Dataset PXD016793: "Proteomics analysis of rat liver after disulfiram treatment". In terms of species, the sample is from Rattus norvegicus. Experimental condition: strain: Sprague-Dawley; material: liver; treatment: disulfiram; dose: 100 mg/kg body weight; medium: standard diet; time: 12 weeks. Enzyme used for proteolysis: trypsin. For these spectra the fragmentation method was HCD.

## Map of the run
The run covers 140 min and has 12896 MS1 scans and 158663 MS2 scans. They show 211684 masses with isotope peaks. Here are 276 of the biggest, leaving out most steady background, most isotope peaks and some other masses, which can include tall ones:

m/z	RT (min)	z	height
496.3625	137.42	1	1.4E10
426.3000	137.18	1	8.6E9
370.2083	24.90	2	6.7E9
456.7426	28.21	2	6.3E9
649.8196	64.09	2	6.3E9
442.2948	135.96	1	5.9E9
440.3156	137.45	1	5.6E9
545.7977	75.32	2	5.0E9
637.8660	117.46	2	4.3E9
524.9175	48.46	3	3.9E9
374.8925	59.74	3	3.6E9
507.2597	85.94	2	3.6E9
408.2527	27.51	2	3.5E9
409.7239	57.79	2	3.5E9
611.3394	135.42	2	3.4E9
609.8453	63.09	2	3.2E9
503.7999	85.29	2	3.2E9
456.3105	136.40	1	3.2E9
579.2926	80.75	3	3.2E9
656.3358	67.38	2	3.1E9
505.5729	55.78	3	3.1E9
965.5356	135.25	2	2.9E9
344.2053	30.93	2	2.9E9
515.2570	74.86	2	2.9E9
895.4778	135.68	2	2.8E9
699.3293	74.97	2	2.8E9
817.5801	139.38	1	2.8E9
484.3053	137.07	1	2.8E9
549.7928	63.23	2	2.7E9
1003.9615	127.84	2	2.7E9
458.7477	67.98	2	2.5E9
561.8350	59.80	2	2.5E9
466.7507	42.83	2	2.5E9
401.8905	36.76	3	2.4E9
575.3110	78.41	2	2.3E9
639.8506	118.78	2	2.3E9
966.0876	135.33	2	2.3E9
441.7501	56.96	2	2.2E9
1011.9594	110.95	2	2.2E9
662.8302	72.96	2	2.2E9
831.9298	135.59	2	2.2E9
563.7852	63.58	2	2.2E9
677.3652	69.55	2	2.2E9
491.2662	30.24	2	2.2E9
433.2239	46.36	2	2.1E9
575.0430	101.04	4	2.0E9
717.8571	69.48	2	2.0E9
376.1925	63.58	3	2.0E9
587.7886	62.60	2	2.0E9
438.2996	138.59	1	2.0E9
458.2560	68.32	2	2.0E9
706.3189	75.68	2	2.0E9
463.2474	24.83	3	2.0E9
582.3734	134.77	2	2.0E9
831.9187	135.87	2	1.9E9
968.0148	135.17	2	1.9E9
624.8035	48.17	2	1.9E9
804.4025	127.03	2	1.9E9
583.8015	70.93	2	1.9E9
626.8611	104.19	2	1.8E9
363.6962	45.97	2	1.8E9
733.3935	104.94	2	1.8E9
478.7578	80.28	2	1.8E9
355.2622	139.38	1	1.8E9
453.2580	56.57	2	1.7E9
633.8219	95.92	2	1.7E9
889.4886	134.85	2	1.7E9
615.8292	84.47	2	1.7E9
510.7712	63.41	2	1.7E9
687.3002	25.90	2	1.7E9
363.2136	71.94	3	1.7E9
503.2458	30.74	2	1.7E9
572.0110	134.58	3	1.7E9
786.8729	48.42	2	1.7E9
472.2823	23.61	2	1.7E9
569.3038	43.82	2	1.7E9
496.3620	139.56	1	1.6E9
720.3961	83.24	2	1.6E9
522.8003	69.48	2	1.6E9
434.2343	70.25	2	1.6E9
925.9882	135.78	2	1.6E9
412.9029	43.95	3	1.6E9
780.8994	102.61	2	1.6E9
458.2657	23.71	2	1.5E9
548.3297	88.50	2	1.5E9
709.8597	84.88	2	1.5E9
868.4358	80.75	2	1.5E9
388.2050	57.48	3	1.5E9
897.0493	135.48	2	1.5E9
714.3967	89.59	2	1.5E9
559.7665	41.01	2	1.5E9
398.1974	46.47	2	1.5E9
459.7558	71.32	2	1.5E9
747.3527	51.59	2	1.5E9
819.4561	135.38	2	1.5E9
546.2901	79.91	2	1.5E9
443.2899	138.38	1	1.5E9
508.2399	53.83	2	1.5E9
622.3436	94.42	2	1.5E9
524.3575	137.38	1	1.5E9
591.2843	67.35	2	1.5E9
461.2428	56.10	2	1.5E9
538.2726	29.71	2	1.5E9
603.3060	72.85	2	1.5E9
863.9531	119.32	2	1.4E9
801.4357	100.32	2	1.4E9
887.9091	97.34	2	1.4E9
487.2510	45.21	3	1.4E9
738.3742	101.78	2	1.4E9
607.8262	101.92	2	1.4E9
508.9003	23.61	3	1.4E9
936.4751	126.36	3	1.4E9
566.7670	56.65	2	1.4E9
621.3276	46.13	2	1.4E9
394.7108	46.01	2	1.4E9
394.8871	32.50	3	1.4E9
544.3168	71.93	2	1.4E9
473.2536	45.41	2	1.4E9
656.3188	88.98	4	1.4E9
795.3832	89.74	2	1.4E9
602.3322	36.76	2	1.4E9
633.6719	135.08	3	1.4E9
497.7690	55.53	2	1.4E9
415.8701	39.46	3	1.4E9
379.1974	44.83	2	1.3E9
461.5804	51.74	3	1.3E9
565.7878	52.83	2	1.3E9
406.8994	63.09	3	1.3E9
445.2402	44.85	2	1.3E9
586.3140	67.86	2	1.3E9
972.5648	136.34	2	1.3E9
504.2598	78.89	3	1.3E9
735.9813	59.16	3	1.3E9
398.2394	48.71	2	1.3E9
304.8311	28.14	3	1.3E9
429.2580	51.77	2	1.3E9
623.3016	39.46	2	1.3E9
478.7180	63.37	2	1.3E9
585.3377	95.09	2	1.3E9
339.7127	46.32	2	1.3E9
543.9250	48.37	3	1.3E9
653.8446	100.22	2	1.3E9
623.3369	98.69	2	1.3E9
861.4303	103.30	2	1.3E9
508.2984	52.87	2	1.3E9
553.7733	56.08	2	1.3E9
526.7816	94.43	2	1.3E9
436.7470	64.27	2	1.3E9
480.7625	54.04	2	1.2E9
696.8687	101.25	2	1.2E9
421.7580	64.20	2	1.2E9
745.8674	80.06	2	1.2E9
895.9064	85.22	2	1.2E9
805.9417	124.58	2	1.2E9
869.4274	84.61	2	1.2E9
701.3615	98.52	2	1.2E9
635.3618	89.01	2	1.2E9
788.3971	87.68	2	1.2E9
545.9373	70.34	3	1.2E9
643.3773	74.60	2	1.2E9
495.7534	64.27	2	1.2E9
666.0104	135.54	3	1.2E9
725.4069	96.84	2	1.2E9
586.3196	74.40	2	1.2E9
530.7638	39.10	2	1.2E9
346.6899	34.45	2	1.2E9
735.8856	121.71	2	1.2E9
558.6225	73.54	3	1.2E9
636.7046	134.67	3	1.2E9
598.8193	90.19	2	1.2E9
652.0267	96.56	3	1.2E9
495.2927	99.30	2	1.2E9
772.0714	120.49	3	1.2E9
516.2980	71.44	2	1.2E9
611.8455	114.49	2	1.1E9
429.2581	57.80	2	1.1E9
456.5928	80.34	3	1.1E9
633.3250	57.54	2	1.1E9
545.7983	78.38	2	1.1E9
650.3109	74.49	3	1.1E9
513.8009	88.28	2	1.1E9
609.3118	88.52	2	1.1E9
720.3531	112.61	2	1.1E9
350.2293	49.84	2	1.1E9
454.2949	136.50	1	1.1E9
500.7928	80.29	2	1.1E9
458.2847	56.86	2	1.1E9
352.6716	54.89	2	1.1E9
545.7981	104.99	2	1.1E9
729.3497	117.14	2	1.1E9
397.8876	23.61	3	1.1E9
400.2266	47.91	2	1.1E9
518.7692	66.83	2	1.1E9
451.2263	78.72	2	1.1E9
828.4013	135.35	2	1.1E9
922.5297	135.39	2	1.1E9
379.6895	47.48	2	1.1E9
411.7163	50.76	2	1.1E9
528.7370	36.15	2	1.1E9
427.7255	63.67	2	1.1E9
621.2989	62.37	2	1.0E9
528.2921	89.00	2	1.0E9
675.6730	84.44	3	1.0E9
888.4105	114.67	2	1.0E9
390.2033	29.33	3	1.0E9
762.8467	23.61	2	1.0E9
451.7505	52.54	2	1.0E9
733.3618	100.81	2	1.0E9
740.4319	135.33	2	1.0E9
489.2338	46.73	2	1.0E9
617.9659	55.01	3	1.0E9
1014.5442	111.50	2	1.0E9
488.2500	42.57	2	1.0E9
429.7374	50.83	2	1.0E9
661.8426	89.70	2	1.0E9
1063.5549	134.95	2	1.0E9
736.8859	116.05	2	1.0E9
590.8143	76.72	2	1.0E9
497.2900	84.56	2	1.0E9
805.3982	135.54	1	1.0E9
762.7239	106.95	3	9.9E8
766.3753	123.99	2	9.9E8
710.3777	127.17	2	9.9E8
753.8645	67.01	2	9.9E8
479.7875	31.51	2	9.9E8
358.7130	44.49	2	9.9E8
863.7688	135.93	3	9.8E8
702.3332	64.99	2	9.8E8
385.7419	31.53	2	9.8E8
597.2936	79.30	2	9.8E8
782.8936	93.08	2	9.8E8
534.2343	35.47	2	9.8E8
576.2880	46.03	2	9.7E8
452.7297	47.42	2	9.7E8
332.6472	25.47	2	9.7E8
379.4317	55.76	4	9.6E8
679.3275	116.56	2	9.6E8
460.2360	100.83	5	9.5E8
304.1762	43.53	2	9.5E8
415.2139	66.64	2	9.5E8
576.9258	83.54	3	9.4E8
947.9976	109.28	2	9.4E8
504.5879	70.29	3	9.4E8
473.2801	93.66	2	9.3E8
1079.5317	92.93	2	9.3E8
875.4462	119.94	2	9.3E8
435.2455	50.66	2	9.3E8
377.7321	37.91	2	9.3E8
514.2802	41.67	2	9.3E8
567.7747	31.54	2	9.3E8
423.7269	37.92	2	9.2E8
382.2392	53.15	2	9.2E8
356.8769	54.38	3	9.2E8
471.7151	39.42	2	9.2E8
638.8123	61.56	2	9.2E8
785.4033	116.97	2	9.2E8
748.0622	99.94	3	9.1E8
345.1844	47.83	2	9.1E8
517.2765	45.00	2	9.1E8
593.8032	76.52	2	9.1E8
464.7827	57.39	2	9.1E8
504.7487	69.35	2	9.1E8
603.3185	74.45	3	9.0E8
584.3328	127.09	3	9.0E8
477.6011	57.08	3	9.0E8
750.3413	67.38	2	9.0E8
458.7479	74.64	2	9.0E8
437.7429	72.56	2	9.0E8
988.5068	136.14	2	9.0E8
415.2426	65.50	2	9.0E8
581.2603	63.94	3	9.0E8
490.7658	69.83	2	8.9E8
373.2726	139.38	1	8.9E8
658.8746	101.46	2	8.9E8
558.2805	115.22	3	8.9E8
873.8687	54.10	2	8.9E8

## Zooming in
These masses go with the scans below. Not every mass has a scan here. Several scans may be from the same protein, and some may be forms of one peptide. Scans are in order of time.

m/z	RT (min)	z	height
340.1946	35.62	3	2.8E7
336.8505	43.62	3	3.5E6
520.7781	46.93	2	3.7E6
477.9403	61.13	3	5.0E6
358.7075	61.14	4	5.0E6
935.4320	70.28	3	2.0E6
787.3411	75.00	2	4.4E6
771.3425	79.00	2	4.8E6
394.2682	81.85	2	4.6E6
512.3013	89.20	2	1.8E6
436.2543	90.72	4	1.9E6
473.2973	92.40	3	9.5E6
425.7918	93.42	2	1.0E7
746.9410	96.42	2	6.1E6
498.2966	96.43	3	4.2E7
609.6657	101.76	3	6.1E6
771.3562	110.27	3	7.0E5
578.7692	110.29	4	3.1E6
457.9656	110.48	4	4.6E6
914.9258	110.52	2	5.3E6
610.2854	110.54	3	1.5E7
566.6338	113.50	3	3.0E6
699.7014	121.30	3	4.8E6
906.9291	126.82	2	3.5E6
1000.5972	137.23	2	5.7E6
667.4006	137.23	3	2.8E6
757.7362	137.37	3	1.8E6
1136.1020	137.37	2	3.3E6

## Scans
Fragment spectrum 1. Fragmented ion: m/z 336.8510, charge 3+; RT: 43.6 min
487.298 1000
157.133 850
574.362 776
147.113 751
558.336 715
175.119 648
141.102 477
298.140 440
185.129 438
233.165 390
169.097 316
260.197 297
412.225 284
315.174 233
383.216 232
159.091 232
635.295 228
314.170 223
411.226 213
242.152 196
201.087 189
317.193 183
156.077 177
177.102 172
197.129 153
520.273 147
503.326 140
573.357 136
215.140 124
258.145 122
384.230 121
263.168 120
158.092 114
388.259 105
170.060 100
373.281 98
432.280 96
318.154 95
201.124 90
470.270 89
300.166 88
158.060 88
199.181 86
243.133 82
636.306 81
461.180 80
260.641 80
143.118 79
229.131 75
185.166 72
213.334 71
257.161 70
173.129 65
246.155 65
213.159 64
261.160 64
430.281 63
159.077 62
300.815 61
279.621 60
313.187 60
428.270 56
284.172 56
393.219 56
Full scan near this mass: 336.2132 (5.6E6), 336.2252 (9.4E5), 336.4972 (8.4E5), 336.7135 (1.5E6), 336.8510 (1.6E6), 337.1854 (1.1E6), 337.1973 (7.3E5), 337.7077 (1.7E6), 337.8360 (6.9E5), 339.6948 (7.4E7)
Ranked matches: {"LFLDHAHR": "probable, 95%"}
Source protein: Stalled ribosome sensor GCN1 (Gcn1, F1LRI5)
What each peak is:
- y1-NH3, 158.092
- y1, 175.119
- a2, 233.165
- y4(2+), 260.641
- b2, 261.160
- y5(2+), 318.154
- y3, 383.216
- y4, 520.273
- y5, 635.295

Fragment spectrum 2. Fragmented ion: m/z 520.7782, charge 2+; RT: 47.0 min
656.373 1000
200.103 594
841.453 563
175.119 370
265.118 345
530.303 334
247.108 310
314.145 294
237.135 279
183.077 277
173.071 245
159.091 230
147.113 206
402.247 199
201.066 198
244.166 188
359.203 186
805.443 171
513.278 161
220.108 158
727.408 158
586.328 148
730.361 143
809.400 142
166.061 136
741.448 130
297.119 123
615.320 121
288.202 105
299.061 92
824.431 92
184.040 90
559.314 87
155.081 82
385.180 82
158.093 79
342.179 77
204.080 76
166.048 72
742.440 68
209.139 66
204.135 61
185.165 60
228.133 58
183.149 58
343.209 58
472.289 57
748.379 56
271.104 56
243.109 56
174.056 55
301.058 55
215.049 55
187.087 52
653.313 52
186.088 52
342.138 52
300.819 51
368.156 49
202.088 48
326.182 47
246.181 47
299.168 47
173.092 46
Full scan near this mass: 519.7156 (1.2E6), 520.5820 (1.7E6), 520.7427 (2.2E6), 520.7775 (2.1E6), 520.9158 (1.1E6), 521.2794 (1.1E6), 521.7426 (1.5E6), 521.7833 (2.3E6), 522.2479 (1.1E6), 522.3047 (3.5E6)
Ranked matches: {"AQNAPSLPSR": "secure, 99%"}
Source protein: A-kinase anchor protein 2 (Akap2, Q5U301)
What each peak is:
- y1-NH3, 158.093
- y1, 175.119
- b2-NH3, 183.077
- NA internal, 186.088
- b2, 200.103
- QN internal, 243.109
- b3-NH3, 297.119
- b3, 314.145
- y3-NH3, 342.179
- y3, 359.203
- b4-NH3, 368.156
- b4, 385.180
- y4, 472.289
- y5, 559.314
- y6, 656.373
- y7, 727.408
- y8-NH3, 824.431
- y8, 841.453

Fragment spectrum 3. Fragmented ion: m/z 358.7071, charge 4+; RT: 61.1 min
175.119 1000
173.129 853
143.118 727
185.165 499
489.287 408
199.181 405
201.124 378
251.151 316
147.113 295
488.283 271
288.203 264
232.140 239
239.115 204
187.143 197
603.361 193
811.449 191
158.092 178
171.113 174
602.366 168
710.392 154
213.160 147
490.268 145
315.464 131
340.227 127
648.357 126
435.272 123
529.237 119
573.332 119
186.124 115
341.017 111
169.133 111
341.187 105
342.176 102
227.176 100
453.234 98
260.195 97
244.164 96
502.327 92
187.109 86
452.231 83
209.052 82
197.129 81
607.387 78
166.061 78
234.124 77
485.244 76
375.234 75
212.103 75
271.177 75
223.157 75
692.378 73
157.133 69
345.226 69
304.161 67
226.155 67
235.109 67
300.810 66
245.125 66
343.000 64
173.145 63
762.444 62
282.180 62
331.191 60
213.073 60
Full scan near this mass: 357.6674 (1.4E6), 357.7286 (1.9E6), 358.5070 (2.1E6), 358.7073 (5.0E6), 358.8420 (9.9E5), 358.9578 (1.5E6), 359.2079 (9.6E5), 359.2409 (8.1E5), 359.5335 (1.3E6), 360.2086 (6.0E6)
Ranked matches: {"AVSLLHTHTIPSR": "probable, 90%"}
Source protein: Stalled ribosome sensor GCN1 (Gcn1, F1LRI5)
What each peak is:
- a2, 143.118
- y1-NH3, 158.092
- b2, 171.113
- y1, 175.119
- y2-NH3, 245.125
- y3-H2O, 341.187
- y3-NH3, 342.176
- y5, 573.332
- b6-H2O, 603.361
- y6-H2O, 692.378
- y6, 710.392
- y7, 811.449

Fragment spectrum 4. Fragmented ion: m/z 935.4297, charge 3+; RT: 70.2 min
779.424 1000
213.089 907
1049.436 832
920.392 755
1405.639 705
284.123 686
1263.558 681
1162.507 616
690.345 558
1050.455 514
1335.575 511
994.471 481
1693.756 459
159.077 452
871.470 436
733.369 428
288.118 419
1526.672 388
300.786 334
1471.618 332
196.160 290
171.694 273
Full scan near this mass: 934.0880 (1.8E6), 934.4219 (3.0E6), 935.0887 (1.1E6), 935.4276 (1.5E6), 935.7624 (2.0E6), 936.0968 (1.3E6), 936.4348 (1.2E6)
Ranked matches: {"GTPDAGAASEEKGDIAATLEDDNEGDKK": "probable, 90%"}
Source protein: Eukaryotic translation initiation factor 5B (Eif5b, B2GUV7)
What each peak is:
- b2, 159.077
- PDA internal, 284.123
- ASE internal, 288.118
- y6, 690.345
- y8, 920.392
- y9, 1049.436
- y10, 1162.507
- y11, 1263.558
- y13, 1405.639

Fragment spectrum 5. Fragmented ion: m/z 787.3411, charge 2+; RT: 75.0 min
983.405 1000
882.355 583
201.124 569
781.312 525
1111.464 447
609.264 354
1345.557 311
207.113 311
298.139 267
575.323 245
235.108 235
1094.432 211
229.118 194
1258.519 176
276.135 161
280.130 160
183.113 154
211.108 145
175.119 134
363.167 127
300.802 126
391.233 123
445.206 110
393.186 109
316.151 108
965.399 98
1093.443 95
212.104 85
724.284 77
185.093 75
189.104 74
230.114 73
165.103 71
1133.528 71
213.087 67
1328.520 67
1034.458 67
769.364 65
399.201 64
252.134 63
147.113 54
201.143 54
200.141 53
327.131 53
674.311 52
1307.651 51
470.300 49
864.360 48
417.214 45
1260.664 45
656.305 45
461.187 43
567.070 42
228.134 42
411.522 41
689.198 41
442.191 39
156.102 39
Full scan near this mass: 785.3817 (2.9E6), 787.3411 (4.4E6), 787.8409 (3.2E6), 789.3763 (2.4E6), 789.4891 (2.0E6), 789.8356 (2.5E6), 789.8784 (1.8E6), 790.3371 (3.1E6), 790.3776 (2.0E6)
Ranked matches: {"EVSFQTTGDSEW[+31.9898]R": "probable, 90%"}
Source protein: Complement component 1 Q subcomponent-binding protein, mitochondrial (C1qbp, O35796)
What each peak is:
- y1, 175.119
- a2, 201.124
- SF-CO internal, 207.113
- b2-H2O, 211.108
- QT-H2O internal, 212.104
- b2, 229.118
- QT internal, 230.114
- SF internal, 235.108
- FQ internal, 276.135
- b3-H2O, 298.139
- b3, 316.151
- SFQ internal, 363.167
- y2, 393.186
- b4-H2O, 445.206
- y4, 609.264
- b6-H2O, 674.311
- y5, 724.284
- y6, 781.312
- y7-H2O, 864.360
- y7, 882.355
- y8-H2O, 965.399
- y8, 983.405
- b10-H2O, 1034.458
- y9-H2O, 1093.443
- y9-NH3, 1094.432
- y9, 1111.464
- y10, 1258.519
- y11-NH3, 1328.520
- y11, 1345.557

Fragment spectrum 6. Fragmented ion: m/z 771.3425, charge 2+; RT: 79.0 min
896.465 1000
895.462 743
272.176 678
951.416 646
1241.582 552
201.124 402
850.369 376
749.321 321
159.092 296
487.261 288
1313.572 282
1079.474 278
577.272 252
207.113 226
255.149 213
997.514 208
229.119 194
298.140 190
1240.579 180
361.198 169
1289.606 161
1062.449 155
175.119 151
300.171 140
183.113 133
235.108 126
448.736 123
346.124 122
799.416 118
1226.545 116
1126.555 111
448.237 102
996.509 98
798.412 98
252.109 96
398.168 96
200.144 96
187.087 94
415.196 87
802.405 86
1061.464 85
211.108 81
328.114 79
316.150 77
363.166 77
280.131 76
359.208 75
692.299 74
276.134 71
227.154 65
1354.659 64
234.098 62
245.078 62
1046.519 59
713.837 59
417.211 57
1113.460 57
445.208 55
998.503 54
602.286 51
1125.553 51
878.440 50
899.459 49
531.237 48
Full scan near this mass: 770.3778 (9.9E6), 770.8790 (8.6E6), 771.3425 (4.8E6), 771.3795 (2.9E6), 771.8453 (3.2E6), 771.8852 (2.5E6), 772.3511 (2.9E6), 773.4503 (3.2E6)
Against scan 5, this peptide measures about 32.00 Da lighter. Shared peaks include scan 5's b2, b3 and y1. Moved by the same mass: that scan's y2 to 361.198, y4 to 577.272, y5 to 692.299, y6 to 749.321, y7 to 850.369.
Ranked matches: {"EVSFQTTGDSEWR": "probable, 90%"}
Source protein: Complement component 1 Q subcomponent-binding protein, mitochondrial (C1qbp, O35796)
What each peak is:
- imm W, 159.092
- y1, 175.119
- a2, 201.124
- b2-H2O, 211.108
- b2, 229.119
- b3-H2O, 298.140
- b3, 316.150
- y2, 361.198
- SFQ internal, 363.166
- b4-H2O, 445.208
- y9-H2O(2+), 531.237
- y4, 577.272
- y5, 692.299
- y6, 749.321
- y7, 850.369
- y8, 951.416
- y9-H2O, 1061.464
- y9-NH3, 1062.449
- y9, 1079.474
- y10, 1226.545
- y11, 1313.572

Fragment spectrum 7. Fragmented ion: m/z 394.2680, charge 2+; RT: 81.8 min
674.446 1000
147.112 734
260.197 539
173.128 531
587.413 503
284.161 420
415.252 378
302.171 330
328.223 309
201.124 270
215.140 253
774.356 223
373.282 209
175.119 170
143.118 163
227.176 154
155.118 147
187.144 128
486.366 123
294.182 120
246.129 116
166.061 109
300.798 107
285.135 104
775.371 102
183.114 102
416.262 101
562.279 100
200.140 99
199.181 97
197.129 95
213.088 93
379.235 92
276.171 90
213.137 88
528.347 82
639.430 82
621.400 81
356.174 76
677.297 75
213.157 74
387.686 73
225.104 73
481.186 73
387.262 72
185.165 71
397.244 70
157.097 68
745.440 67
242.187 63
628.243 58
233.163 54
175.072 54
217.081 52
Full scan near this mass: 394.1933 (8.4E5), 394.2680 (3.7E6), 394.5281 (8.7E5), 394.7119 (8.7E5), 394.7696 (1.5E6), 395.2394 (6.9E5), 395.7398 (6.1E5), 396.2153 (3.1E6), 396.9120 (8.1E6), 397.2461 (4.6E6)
Ranked matches: {"LSTLLIK": "probable, 95%"}
Source protein: Stalled ribosome sensor GCN1 (Gcn1, F1LRI5)
What each peak is:
- y1, 147.112
- a2, 173.128
- b2-H2O, 183.114
- TL-CO internal, 187.144
- TL-H2O internal, 197.129
- LL-CO internal, 199.181
- b2, 201.124
- TL internal, 215.140
- LL internal, 227.176
- y2-H2O, 242.187
- y2, 260.197
- b3-H2O, 284.161
- b3, 302.171
- TLL internal, 328.223
- y3, 373.282
- a4, 387.262
- b4-H2O, 397.244
- b4, 415.252
- y4, 486.366
- y5, 587.413
- y6, 674.446

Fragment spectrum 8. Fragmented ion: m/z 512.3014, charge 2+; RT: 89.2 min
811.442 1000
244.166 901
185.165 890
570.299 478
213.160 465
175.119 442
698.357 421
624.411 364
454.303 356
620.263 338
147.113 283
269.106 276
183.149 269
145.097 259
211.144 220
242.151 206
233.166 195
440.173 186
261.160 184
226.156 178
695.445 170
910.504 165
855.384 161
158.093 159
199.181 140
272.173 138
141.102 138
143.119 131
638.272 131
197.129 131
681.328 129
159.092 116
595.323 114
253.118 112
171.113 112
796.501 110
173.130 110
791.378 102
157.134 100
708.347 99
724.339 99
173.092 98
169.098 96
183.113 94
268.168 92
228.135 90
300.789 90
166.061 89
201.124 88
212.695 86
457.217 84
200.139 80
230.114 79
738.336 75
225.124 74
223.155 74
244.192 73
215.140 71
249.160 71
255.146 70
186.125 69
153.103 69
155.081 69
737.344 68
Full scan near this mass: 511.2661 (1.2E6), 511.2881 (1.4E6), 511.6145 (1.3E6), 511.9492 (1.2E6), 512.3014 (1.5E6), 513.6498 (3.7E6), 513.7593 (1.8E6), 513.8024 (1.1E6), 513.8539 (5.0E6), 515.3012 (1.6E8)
Ranked matches: unassigned

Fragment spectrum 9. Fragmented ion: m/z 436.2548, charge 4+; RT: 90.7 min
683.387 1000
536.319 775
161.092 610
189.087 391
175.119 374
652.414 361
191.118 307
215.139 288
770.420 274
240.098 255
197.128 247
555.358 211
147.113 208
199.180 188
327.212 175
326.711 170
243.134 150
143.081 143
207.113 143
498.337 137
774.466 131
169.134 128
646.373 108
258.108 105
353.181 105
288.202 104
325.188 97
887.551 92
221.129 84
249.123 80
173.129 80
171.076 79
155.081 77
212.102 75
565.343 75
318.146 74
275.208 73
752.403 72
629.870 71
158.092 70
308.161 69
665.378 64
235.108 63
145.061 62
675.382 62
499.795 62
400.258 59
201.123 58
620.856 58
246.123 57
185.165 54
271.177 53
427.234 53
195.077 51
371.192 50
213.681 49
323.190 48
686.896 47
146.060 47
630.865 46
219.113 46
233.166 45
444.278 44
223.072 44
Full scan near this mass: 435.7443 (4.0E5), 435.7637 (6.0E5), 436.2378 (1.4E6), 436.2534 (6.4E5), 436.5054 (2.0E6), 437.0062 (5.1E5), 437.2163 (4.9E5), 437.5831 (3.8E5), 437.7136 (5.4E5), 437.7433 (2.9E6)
Ranked matches: {"EQIIELELKEEIKK": "secure, 99%"}
Source protein: Stalled ribosome sensor GCN1 (Gcn1, F1LRI5)
What each peak is:
- y1, 147.113
- b2-H2O, 240.098
- b2, 258.108
- y2, 275.208
- b3-H2O, 353.181
- b3, 371.192
- y7(2+), 444.278
- y8-H2O(2+), 499.795
- y9(2+), 565.343
- y10-H2O(2+), 620.856
- y10(2+), 629.870
- y5, 646.373
- y6, 774.466
- y7, 887.551

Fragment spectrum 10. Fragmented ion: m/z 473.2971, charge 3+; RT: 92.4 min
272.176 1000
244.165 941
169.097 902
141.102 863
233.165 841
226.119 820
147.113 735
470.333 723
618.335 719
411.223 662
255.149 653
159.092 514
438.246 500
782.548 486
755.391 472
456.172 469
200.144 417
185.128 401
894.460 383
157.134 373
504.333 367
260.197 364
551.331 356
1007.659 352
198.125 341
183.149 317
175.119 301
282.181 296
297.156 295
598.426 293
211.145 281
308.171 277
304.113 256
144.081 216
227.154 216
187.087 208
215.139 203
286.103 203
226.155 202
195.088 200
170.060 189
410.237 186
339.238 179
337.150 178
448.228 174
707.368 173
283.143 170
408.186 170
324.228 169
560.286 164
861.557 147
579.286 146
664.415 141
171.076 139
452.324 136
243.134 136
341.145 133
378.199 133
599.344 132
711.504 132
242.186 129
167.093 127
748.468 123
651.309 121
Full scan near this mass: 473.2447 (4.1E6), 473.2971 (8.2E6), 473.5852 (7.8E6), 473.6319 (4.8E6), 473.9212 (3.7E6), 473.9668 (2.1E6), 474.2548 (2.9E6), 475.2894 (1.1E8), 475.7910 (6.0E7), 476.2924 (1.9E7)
Ranked matches: {"PALEPQAIKPILK": "secure, 99%"}
Source protein: Stalled ribosome sensor GCN1 (Gcn1, F1LRI5)
What each peak is:
- a2, 141.102
- y1, 147.113
- b2, 169.097
- y4-NH3(2+), 227.154
- y2-H2O, 242.186
- y2, 260.197
- b3, 282.181
- PQA internal, 297.156
- PIL internal, 324.228
- IKP internal, 339.238
- PQAI internal, 410.237
- b4, 411.223
- y4-H2O, 452.324
- y4, 470.333
- y9(2+), 504.333
- y5, 598.426
- b7, 707.368
- y7, 782.548
- y9, 1007.659

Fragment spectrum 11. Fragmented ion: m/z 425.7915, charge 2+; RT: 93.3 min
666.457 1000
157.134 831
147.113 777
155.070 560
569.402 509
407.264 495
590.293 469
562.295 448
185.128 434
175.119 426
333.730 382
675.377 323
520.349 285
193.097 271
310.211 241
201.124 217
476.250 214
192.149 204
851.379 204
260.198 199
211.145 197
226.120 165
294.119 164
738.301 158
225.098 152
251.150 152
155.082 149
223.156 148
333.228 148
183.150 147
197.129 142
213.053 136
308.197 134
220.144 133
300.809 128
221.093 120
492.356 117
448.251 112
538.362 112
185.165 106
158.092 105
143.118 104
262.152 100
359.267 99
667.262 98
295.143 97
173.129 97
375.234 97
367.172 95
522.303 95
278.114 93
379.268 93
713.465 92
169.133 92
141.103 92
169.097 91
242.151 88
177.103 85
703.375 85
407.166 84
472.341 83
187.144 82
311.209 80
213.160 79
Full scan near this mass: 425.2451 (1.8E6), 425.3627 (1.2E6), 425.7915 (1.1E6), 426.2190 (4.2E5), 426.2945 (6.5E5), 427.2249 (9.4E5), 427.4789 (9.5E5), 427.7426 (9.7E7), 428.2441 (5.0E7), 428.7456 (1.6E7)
Ranked matches: {"LAPPLVIK": "probable, 90%"}
Source protein: Ornithine aminotransferase, mitochondrial (Oat, P04182)
What each peak is:
- y1, 147.113
- a2, 157.134
- b2, 185.128
- y2, 260.198
- PPL internal, 308.197
- PLV internal, 310.211
- y6(2+), 333.730
- y3, 359.267
- PPLV internal, 407.264
- y4, 472.341
- PPLVI internal, 520.349
- y5, 569.402
- y6, 666.457

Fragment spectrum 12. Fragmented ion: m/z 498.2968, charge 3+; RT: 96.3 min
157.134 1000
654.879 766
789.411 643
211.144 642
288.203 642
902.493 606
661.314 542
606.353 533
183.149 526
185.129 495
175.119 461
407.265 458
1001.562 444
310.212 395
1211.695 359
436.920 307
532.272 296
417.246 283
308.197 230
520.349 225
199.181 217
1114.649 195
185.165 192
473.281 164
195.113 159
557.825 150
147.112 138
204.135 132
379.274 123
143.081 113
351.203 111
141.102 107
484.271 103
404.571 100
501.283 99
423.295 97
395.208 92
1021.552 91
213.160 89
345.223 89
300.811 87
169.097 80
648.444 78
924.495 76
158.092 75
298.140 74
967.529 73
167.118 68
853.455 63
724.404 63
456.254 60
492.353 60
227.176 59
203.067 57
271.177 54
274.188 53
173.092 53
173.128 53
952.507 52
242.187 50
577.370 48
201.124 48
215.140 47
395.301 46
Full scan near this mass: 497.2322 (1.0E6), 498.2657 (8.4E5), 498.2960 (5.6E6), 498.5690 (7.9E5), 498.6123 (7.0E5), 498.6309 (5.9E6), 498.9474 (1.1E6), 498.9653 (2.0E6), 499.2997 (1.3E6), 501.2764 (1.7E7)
Against scan 11, the neutral mass is about 642.30 Da heavier. Recurring here: that scan's b2. Shifted by that mass: scan 11's y1 to 789.411 (y6 here), y2 to 902.493 (y7 here), y3 to 1001.562 (y8 here), y4 to 1114.649 (y9 here), y5 to 1211.695 (y10 here).
Ranked matches: {"LAPPLVIKEDEIR": "secure, 99%"}
Source protein: Ornithine aminotransferase, mitochondrial (Oat, P04182)
What each peak is:
- AP-CO internal, 141.102
- a2, 157.134
- y1-NH3, 158.092
- b2-H2O, 167.118
- AP internal, 169.097
- y1, 175.119
- PL-CO internal, 183.149
- b2, 185.129
- LV-CO internal, 185.165
- PP internal, 195.113
- PL internal, 211.144
- LV internal, 213.160
- IK internal, 242.187
- y2-NH3, 271.177
- y2, 288.203
- PPL internal, 308.197
- PLV internal, 310.212
- y6(2+), 395.208
- y10(3+), 404.571
- PPLV internal, 407.265
- y3, 417.246
- PLVI internal, 423.295
- y11(3+), 436.920
- y8(2+), 501.283
- PPLVI internal, 520.349
- y4, 532.272
- y9(2+), 557.825
- y10(2+), 606.353
- PPLVIK internal, 648.444
- y11(2+), 654.879
- y5, 661.314
- y6, 789.411
- y7, 902.493
- y8, 1001.562
- y9, 1114.649
- y10, 1211.695

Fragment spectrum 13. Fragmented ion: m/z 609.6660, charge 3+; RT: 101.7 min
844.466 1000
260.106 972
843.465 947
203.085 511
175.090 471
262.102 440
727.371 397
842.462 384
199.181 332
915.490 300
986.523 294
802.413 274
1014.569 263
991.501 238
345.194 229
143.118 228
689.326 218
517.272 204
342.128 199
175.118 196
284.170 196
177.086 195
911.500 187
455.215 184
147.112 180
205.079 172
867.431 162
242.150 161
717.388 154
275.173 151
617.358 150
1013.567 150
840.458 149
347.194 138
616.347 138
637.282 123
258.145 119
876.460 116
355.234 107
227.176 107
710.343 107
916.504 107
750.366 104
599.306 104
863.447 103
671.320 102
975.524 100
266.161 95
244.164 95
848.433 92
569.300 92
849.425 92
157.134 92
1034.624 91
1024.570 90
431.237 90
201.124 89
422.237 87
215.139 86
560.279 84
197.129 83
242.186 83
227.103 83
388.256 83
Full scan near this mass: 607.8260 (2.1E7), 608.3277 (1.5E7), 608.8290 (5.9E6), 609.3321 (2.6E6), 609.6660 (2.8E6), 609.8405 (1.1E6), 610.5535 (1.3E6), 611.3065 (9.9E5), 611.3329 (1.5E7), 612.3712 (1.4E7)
Ranked matches: {"KLDAGNQLALIEEFHK with an M+1 precursor": "secure, 99%"}
Source protein: Stalled ribosome sensor GCN1 (Gcn1, F1LRI5)
What each peak is:
- y1, 147.112
- b2, 242.186
- y2-H2O, 266.161
- y2, 284.170
- y3, 431.237
- y4, 560.279
- b6, 599.306
- y5-H2O, 671.320
- y5, 689.326
- b7-NH3, 710.343
- b7, 727.371
- y6, 802.413
- b8, 840.458
- b9, 911.500
- y7, 915.490
- y8, 986.523
- b10, 1024.570

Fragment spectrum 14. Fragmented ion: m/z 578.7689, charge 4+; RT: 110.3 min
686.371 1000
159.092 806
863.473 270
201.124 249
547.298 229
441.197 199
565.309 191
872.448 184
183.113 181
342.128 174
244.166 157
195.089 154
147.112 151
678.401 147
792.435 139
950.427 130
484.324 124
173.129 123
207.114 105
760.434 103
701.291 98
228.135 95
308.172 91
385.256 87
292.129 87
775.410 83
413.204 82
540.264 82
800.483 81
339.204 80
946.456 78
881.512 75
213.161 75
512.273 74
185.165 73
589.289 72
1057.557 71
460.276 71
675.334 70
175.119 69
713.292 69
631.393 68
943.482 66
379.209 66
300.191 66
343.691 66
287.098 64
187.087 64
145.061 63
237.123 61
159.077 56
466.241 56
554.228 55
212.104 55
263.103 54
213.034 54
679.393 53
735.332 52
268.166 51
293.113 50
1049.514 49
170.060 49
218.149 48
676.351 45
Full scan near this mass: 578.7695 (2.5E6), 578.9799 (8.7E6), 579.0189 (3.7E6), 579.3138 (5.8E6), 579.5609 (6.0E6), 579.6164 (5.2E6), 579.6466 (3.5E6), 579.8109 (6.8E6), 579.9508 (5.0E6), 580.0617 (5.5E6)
Ranked matches: {"QYFDFLSAYGAVSQGHC[+57.0215]HPK": "probable, 90%"}
Source protein: Ornithine aminotransferase, mitochondrial (Oat, P04182)
What each peak is:
- y1, 147.112
- y2, 244.166
- b2, 292.129
- b4, 554.228
- y11(2+), 589.289
- b5, 701.291
- y6, 735.332
- y8, 950.427
- y9, 1049.514

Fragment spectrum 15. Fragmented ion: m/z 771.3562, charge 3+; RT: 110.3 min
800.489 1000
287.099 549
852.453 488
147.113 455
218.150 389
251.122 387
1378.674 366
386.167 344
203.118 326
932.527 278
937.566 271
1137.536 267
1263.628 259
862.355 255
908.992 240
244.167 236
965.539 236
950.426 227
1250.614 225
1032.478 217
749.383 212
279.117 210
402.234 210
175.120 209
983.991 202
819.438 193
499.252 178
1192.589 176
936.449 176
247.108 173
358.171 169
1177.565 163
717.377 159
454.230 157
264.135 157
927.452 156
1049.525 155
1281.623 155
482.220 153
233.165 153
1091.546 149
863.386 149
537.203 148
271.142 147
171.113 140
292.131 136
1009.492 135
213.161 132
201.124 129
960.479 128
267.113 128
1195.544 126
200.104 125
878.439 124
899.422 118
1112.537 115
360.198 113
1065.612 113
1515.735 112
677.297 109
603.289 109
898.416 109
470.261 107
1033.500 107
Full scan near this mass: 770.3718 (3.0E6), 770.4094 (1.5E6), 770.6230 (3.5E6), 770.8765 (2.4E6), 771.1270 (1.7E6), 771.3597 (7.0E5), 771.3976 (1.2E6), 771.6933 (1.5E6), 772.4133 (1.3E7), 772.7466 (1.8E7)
The same neutral mass as scan 14, in a different charge state and at about the same time. The peaks in common include scan 14's b2, y1, y2 and y8.
Ranked matches: {"QYFDFLSAYGAVSQGHC[+57.0215]HPK": "probable, 90%"}
Source protein: Ornithine aminotransferase, mitochondrial (Oat, P04182)
What each peak is:
- y1, 147.113
- y2, 244.167
- a2, 264.135
- b2, 292.131
- b4-NH3, 537.203
- y7, 863.386
- y8, 950.426
- y9-NH3, 1032.478
- y11, 1177.565
Further peaks fit a co-eluting peptide: FMATNDLMTELQK (2+, m/z 771.37): b2 279.117, y6 749.383, y9 1091.546, y10 1192.589, y11 1263.628

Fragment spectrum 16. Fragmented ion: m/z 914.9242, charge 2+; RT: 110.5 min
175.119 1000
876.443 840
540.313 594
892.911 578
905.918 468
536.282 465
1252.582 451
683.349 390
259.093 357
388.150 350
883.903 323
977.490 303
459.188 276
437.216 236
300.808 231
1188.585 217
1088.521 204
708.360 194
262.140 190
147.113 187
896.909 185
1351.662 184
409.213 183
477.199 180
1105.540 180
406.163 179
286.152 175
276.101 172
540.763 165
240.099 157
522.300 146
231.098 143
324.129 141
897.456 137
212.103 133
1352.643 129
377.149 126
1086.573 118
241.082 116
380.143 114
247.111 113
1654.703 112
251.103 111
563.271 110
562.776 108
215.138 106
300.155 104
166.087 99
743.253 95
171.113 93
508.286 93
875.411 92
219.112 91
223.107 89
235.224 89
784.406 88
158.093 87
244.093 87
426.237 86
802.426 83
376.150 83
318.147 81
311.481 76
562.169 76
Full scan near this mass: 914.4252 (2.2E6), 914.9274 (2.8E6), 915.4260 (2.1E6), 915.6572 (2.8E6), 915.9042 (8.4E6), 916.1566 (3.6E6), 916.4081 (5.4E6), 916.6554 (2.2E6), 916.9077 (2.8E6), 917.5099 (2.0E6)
Ranked matches: {"EEFAVM[+15.9949]QTPAGELFDK with an M+1 precursor": "secure, 99%"}
Source protein: Stalled ribosome sensor GCN1 (Gcn1, F1LRI5)
What each peak is:
- y1, 147.113
- a2, 231.098
- b2-H2O, 241.082
- b2, 259.093
- y2, 262.140
- GEL internal, 300.155
- AVM[+15.9949] internal, 318.147
- M[+15.9949]QT internal, 377.149
- b3-H2O, 388.150
- b3, 406.163
- y3, 409.213
- b4-H2O, 459.188
- b4, 477.199
- y4, 522.300
- y6, 708.360
- y8, 876.443
- p-NH3(2+), 905.918
- y9, 977.490
- y10-NH3, 1088.521
- y10, 1105.540
- y11-CH4SO, 1188.585
- y11, 1252.582
- y12, 1351.662

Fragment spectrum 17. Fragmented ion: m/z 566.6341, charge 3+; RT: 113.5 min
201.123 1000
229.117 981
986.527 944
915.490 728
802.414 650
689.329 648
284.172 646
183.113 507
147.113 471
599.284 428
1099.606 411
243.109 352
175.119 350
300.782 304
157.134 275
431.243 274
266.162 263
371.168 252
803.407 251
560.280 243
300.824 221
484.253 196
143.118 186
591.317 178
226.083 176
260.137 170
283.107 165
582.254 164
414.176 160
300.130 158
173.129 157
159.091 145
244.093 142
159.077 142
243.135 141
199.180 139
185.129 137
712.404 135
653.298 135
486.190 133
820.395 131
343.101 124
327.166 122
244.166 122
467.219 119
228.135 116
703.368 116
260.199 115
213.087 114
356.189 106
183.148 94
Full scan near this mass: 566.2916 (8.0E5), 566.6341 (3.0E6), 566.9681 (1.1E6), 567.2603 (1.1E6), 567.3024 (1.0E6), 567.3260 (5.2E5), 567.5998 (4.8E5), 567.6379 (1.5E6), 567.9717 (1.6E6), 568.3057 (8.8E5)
Ranked matches: {"LDAGNQLALIEEFHK": "secure, 99%"}
Source protein: Stalled ribosome sensor GCN1 (Gcn1, F1LRI5)
What each peak is:
- y1, 147.113
- LA-CO internal, 157.134
- LA internal, 185.129
- a2, 201.123
- b2, 229.117
- NQ internal, 243.109
- IE internal, 243.135
- DAG internal, 244.093
- y2-H2O, 266.162
- y2, 284.172
- GNQ internal, 300.130
- AGNQ internal, 371.168
- EFH internal, 414.176
- y3, 431.243
- y4, 560.280
- b6-NH3, 582.254
- b6, 599.284
- y5, 689.329
- y6, 802.414
- y7, 915.490
- y8, 986.527
- y9, 1099.606

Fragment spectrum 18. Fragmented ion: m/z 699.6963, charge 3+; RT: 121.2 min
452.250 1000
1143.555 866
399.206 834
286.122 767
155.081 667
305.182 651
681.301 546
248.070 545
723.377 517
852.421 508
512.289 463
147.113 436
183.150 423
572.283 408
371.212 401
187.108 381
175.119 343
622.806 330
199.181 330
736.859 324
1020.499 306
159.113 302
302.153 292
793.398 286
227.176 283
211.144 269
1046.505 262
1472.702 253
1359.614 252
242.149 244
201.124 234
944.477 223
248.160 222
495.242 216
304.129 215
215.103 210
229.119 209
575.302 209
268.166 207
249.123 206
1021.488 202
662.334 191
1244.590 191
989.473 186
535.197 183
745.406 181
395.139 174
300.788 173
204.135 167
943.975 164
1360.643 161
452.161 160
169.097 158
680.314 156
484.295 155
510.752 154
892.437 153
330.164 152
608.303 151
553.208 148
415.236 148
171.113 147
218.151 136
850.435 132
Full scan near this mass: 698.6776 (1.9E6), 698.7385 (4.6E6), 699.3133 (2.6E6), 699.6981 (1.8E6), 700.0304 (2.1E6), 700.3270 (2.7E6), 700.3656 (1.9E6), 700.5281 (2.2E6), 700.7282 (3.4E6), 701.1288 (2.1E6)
Ranked matches: {"IPGMLIIDTPGHESFSNLR": "secure, 99%"}
Source protein: Eukaryotic translation initiation factor 5B (Eif5b, B2GUV7)
What each peak is:
- y1, 175.119
- a2, 183.150
- b2, 211.144
- b3, 268.166
- PGM internal, 286.122
- GML internal, 302.153
- IDT internal, 330.164
- a4, 371.212
- b4, 399.206
- GMLI internal, 415.236
- a5, 484.295
- y8(2+), 495.242
- b5, 512.289
- y10(2+), 572.283
- y11(2+), 622.806
- y12(2+), 680.314
- y6, 723.377
- y13(2+), 736.859
- y14(2+), 793.398
- y7, 852.421
- y17(2+), 943.975
- y17(2+) 13C, 944.477
- y8, 989.473
- y9, 1046.505
- y10, 1143.555
- y11, 1244.590
- y12, 1359.614
- y13, 1472.702

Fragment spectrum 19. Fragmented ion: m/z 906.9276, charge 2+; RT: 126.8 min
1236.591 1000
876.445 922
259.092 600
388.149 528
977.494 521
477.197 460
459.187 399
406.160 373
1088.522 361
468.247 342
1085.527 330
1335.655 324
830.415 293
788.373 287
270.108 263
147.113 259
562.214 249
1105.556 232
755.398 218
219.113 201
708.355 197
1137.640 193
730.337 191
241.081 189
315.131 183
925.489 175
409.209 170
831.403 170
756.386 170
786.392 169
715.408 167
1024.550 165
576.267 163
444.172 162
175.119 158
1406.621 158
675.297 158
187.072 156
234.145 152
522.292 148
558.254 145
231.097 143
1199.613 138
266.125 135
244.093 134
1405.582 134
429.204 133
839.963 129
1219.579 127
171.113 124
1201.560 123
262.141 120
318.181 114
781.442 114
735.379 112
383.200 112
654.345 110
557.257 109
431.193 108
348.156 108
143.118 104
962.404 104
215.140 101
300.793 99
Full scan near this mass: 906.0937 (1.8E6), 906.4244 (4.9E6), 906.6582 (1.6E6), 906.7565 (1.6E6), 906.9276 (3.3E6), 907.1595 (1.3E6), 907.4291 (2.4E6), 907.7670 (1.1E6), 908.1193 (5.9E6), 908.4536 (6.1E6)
Ranked matches: {"EEFAVMQTPAGELFDK with an M+1 precursor": "secure, 99%"}
Source protein: Stalled ribosome sensor GCN1 (Gcn1, F1LRI5)
What each peak is:
- AV-CO internal, 143.118
- y1, 147.113
- AV internal, 171.113
- GE internal, 187.072
- FA internal, 219.113
- a2, 231.097
- b2-H2O, 241.081
- b2, 259.092
- y2, 262.141
- FAV internal, 318.181
- EFA internal, 348.156
- b3-H2O, 388.149
- b3, 406.160
- y3, 409.209
- b4-H2O, 459.187
- PAGEL internal, 468.247
- b4, 477.197
- y4, 522.292
- b5-H2O, 558.254
- b5, 576.267
- y6, 708.355
- y8, 876.445
- y9, 977.494
- y10-NH3, 1088.522
- y10, 1105.556
- y11, 1236.591
- y12, 1335.655

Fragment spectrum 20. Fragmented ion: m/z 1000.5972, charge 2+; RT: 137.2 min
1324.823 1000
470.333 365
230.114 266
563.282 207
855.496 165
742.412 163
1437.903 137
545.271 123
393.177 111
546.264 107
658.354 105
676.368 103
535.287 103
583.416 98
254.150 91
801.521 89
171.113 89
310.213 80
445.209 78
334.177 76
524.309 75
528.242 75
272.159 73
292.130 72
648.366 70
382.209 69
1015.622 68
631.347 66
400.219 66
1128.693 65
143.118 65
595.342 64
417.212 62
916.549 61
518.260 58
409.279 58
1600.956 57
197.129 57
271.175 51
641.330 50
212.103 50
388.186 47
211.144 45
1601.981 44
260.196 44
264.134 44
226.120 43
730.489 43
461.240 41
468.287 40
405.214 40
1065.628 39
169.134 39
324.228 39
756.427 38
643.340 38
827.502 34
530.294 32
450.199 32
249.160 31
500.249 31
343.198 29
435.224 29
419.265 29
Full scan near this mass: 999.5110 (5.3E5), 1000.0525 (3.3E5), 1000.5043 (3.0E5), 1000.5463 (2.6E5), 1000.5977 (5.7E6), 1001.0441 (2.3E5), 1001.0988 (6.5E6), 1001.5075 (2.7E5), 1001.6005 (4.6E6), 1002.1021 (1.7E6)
Ranked matches: {"GLTQYIPVLVDAFLPLLK": "secure, 99%"}
Source protein: Stalled ribosome sensor GCN1 (Gcn1, F1LRI5)
What each peak is:
- a2, 143.118
- PV-CO internal, 169.134
- b2, 171.113
- PV internal, 197.129
- IP internal, 211.144
- TQ-H2O internal, 212.103
- TQ internal, 230.114
- b3-H2O, 254.150
- y2, 260.196
- QY-CO internal, 264.134
- b3, 272.159
- QY internal, 292.130
- IPV internal, 310.213
- LPL internal, 324.228
- LTQ internal, 343.198
- b4-H2O, 382.209
- TQY internal, 393.177
- b4, 400.219
- QYI internal, 405.214
- PVLV internal, 409.279
- y4, 470.333
- PVLVD internal, 524.309
- a5, 535.287
- b5-H2O, 545.271
- b5, 563.282
- y5, 583.416
- PVLVDA internal, 595.342
- a6, 648.366
- b6-H2O, 658.354
- b6, 676.368
- y6, 730.489
- y7, 801.521
- y8, 916.549
- y9, 1015.622
- y10, 1128.693
- y12, 1324.823
- y13, 1437.903
- y14, 1600.956

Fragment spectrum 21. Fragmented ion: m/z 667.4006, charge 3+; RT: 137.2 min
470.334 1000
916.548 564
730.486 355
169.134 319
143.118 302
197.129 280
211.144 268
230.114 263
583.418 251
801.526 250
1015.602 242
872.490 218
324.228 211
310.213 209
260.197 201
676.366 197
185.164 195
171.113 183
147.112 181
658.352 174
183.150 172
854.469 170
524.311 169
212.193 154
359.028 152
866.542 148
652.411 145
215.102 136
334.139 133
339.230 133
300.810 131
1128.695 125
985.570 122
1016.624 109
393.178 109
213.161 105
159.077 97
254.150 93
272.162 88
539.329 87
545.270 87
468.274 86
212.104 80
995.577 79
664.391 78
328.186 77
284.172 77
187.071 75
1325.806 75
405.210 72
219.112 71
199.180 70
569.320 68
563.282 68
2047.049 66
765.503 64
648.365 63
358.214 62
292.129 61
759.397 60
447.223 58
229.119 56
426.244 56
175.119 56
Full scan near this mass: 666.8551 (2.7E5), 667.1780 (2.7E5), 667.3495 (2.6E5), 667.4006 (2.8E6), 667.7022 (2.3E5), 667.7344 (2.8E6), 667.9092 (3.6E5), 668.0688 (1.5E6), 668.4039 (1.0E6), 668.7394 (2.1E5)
Same neutral mass as scan 20, at another charge and at about the same time. The peaks in common include scan 20's b6, y2, y4, y5, y6, y7, y8 and y10.
Ranked matches: {"GLTQYIPVLVDAFLPLLK": "secure, 99%"}
Source protein: Stalled ribosome sensor GCN1 (Gcn1, F1LRI5)
What each peak is:
- a2, 143.118
- y1, 147.112
- DA-CO internal, 159.077
- PV-CO internal, 169.134
- b2, 171.113
- IP-CO internal, 183.150
- VL-CO internal, 185.164
- DA internal, 187.071
- PV internal, 197.129
- IP internal, 211.144
- TQ-H2O internal, 212.104
- VL internal, 213.161
- VD internal, 215.102
- AF internal, 219.112
- TQ internal, 230.114
- b3-H2O, 254.150
- y2, 260.197
- b3, 272.162
- QY internal, 292.129
- IPV internal, 310.213
- LPL internal, 324.228
- LVD internal, 328.186
- DAF internal, 334.139
- FLP internal, 358.214
- TQY internal, 393.178
- QYI internal, 405.210
- DAFL internal, 447.223
- y4, 470.334
- PVLVD internal, 524.311
- b5-H2O, 545.270
- b5, 563.282
- y5, 583.418
- b6-H2O, 658.352
- b6, 676.366
- y6, 730.486
- y7, 801.526
- b8-H2O, 854.469
- b8, 872.490
- y8, 916.548
- b9, 985.570
- y10, 1128.695

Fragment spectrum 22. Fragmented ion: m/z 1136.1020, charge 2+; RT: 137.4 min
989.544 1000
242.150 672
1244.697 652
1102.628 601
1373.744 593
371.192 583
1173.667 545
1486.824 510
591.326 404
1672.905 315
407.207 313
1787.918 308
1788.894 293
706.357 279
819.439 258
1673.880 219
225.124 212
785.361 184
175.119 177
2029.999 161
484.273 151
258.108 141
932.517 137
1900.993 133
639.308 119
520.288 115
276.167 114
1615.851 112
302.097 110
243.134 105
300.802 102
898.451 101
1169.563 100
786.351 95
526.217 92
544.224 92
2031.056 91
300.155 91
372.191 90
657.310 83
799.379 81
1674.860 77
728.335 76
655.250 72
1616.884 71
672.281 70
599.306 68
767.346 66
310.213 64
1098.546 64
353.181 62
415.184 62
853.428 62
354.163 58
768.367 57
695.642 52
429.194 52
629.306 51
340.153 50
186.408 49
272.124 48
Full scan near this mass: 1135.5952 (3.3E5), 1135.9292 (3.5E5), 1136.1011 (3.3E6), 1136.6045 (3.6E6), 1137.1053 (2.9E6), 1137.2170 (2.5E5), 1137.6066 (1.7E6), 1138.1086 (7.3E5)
Ranked matches: {"LQELDGELEAALGLLDAIMTR": "secure, 99%"}
Source protein: Stalled ribosome sensor GCN1 (Gcn1, F1LRI5)
What each peak is:
- y1, 175.119
- b2-NH3, 225.124
- b2, 242.150
- EL internal, 243.134
- QE internal, 258.108
- EAA internal, 272.124
- y2, 276.167
- GEL internal, 300.155
- DGE internal, 302.097
- b3-H2O, 353.181
- b3-NH3, 354.163
- b3, 371.192
- y3, 407.207
- ELDG internal, 415.184
- GELE internal, 429.194
- b4, 484.273
- y4, 520.288
- y5, 591.326
- b5, 599.306
- b6-NH3, 639.308
- y6, 706.357
- b7-H2O, 767.346
- b7, 785.361
- y7, 819.439
- b8, 898.451
- y8, 932.517
- y9, 989.544
- b10, 1098.546
- y10, 1102.628
- b11, 1169.563
- y11, 1173.667
- y12, 1244.697
- y13, 1373.744
- y14, 1486.824
- y15, 1615.851
- y16, 1672.905
- y17, 1787.918
- y18, 1900.993

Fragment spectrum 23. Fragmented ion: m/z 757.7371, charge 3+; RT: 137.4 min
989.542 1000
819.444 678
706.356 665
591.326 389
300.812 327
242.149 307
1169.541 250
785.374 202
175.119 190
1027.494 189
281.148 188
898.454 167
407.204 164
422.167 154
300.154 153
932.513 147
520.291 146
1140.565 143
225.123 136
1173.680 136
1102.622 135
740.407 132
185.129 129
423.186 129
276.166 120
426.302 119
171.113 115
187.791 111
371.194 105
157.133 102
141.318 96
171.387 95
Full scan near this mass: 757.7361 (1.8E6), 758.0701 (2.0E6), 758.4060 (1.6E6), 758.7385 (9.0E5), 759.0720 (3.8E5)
Same neutral mass as scan 22, in a different charge state and at about the same time. The peaks in common include that scan's y4, y5, y6, y7, y8, y9, y10 and y11.
Ranked matches: {"LQELDGELEAALGLLDAIMTR": "secure, 99%"}
Source protein: Stalled ribosome sensor GCN1 (Gcn1, F1LRI5)
What each peak is:
- AL-CO internal, 157.133
- LG internal, 171.113
- y1, 175.119
- AL internal, 185.129
- b2-NH3, 225.123
- b2, 242.149
- y2, 276.166
- GEL internal, 300.154
- b3, 371.194
- y3, 407.204
- y4, 520.291
- y5, 591.326
- y6, 706.356
- b7, 785.374
- y7, 819.444
- b8, 898.454
- y8, 932.513
- y9, 989.542
- b9, 1027.494
- y10, 1102.622
- y11, 1173.680

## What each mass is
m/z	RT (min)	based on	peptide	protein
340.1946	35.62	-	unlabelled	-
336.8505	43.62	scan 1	LFLDHAHR	Gcn1
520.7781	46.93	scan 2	AQNAPSLPSR	Akap2
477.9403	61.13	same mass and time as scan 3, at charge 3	AVSLLHTHTIPSR	Gcn1
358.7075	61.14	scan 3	AVSLLHTHTIPSR	Gcn1
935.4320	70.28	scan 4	GTPDAGAASEEKGDIAATLEDDNEGDKK	Eif5b
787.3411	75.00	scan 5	EVSFQTTGDSEW[+31.9898]R	C1qbp
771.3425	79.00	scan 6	EVSFQTTGDSEWR	C1qbp
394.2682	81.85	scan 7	LSTLLIK	Gcn1
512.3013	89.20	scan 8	unlabelled	-
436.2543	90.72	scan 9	EQIIELELKEEIKK	Gcn1
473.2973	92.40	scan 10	PALEPQAIKPILK	Gcn1
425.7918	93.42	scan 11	LAPPLVIK	Oat
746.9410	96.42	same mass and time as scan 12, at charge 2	LAPPLVIKEDEIR	Oat
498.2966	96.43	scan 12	LAPPLVIKEDEIR	Oat
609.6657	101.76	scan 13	KLDAGNQLALIEEFHK with an M+1 precursor	Gcn1
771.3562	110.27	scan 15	QYFDFLSAYGAVSQGHC[+57.0215]HPK	Oat
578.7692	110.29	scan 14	QYFDFLSAYGAVSQGHC[+57.0215]HPK	Oat
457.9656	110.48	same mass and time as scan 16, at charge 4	EEFAVM[+15.9949]QTPAGELFDK with an M+1 precursor	Gcn1
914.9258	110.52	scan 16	EEFAVM[+15.9949]QTPAGELFDK with an M+1 precursor	Gcn1
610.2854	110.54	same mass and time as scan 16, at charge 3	EEFAVM[+15.9949]QTPAGELFDK with an M+1 precursor	Gcn1
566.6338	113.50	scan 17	LDAGNQLALIEEFHK	Gcn1
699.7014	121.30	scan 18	IPGMLIIDTPGHESFSNLR	Eif5b
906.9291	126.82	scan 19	EEFAVMQTPAGELFDK with an M+1 precursor	Gcn1
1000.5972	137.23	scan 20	GLTQYIPVLVDAFLPLLK	Gcn1
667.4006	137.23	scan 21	GLTQYIPVLVDAFLPLLK	Gcn1
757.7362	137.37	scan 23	LQELDGELEAALGLLDAIMTR	Gcn1
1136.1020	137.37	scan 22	LQELDGELEAALGLLDAIMTR	Gcn1

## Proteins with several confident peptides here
- Scans 1, 3, 7, 9, 10, 13, 16, 17, 19, 20, 21, 22 and 23: 10 peptides of Stalled ribosome sensor GCN1 (Gcn1, F1LRI5). These scans cover residues 549-556, 761-776, 803-816, 848-868, 872-889, 950-962, 2222-2237, 2551-2557 and 2583-2595 of its 2671 residues.
- Scans 4 and 18: 2 peptides of Eukaryotic translation initiation factor 5B (Eif5b, B2GUV7). These scans cover residues 286-313 and 691-709 of its 1216 residues.
- Scans 11, 12, 14 and 15: 3 peptides of Ornithine aminotransferase, mitochondrial (Oat, P04182). These scans cover residues 77-96 and 414-426 of its 439 residues.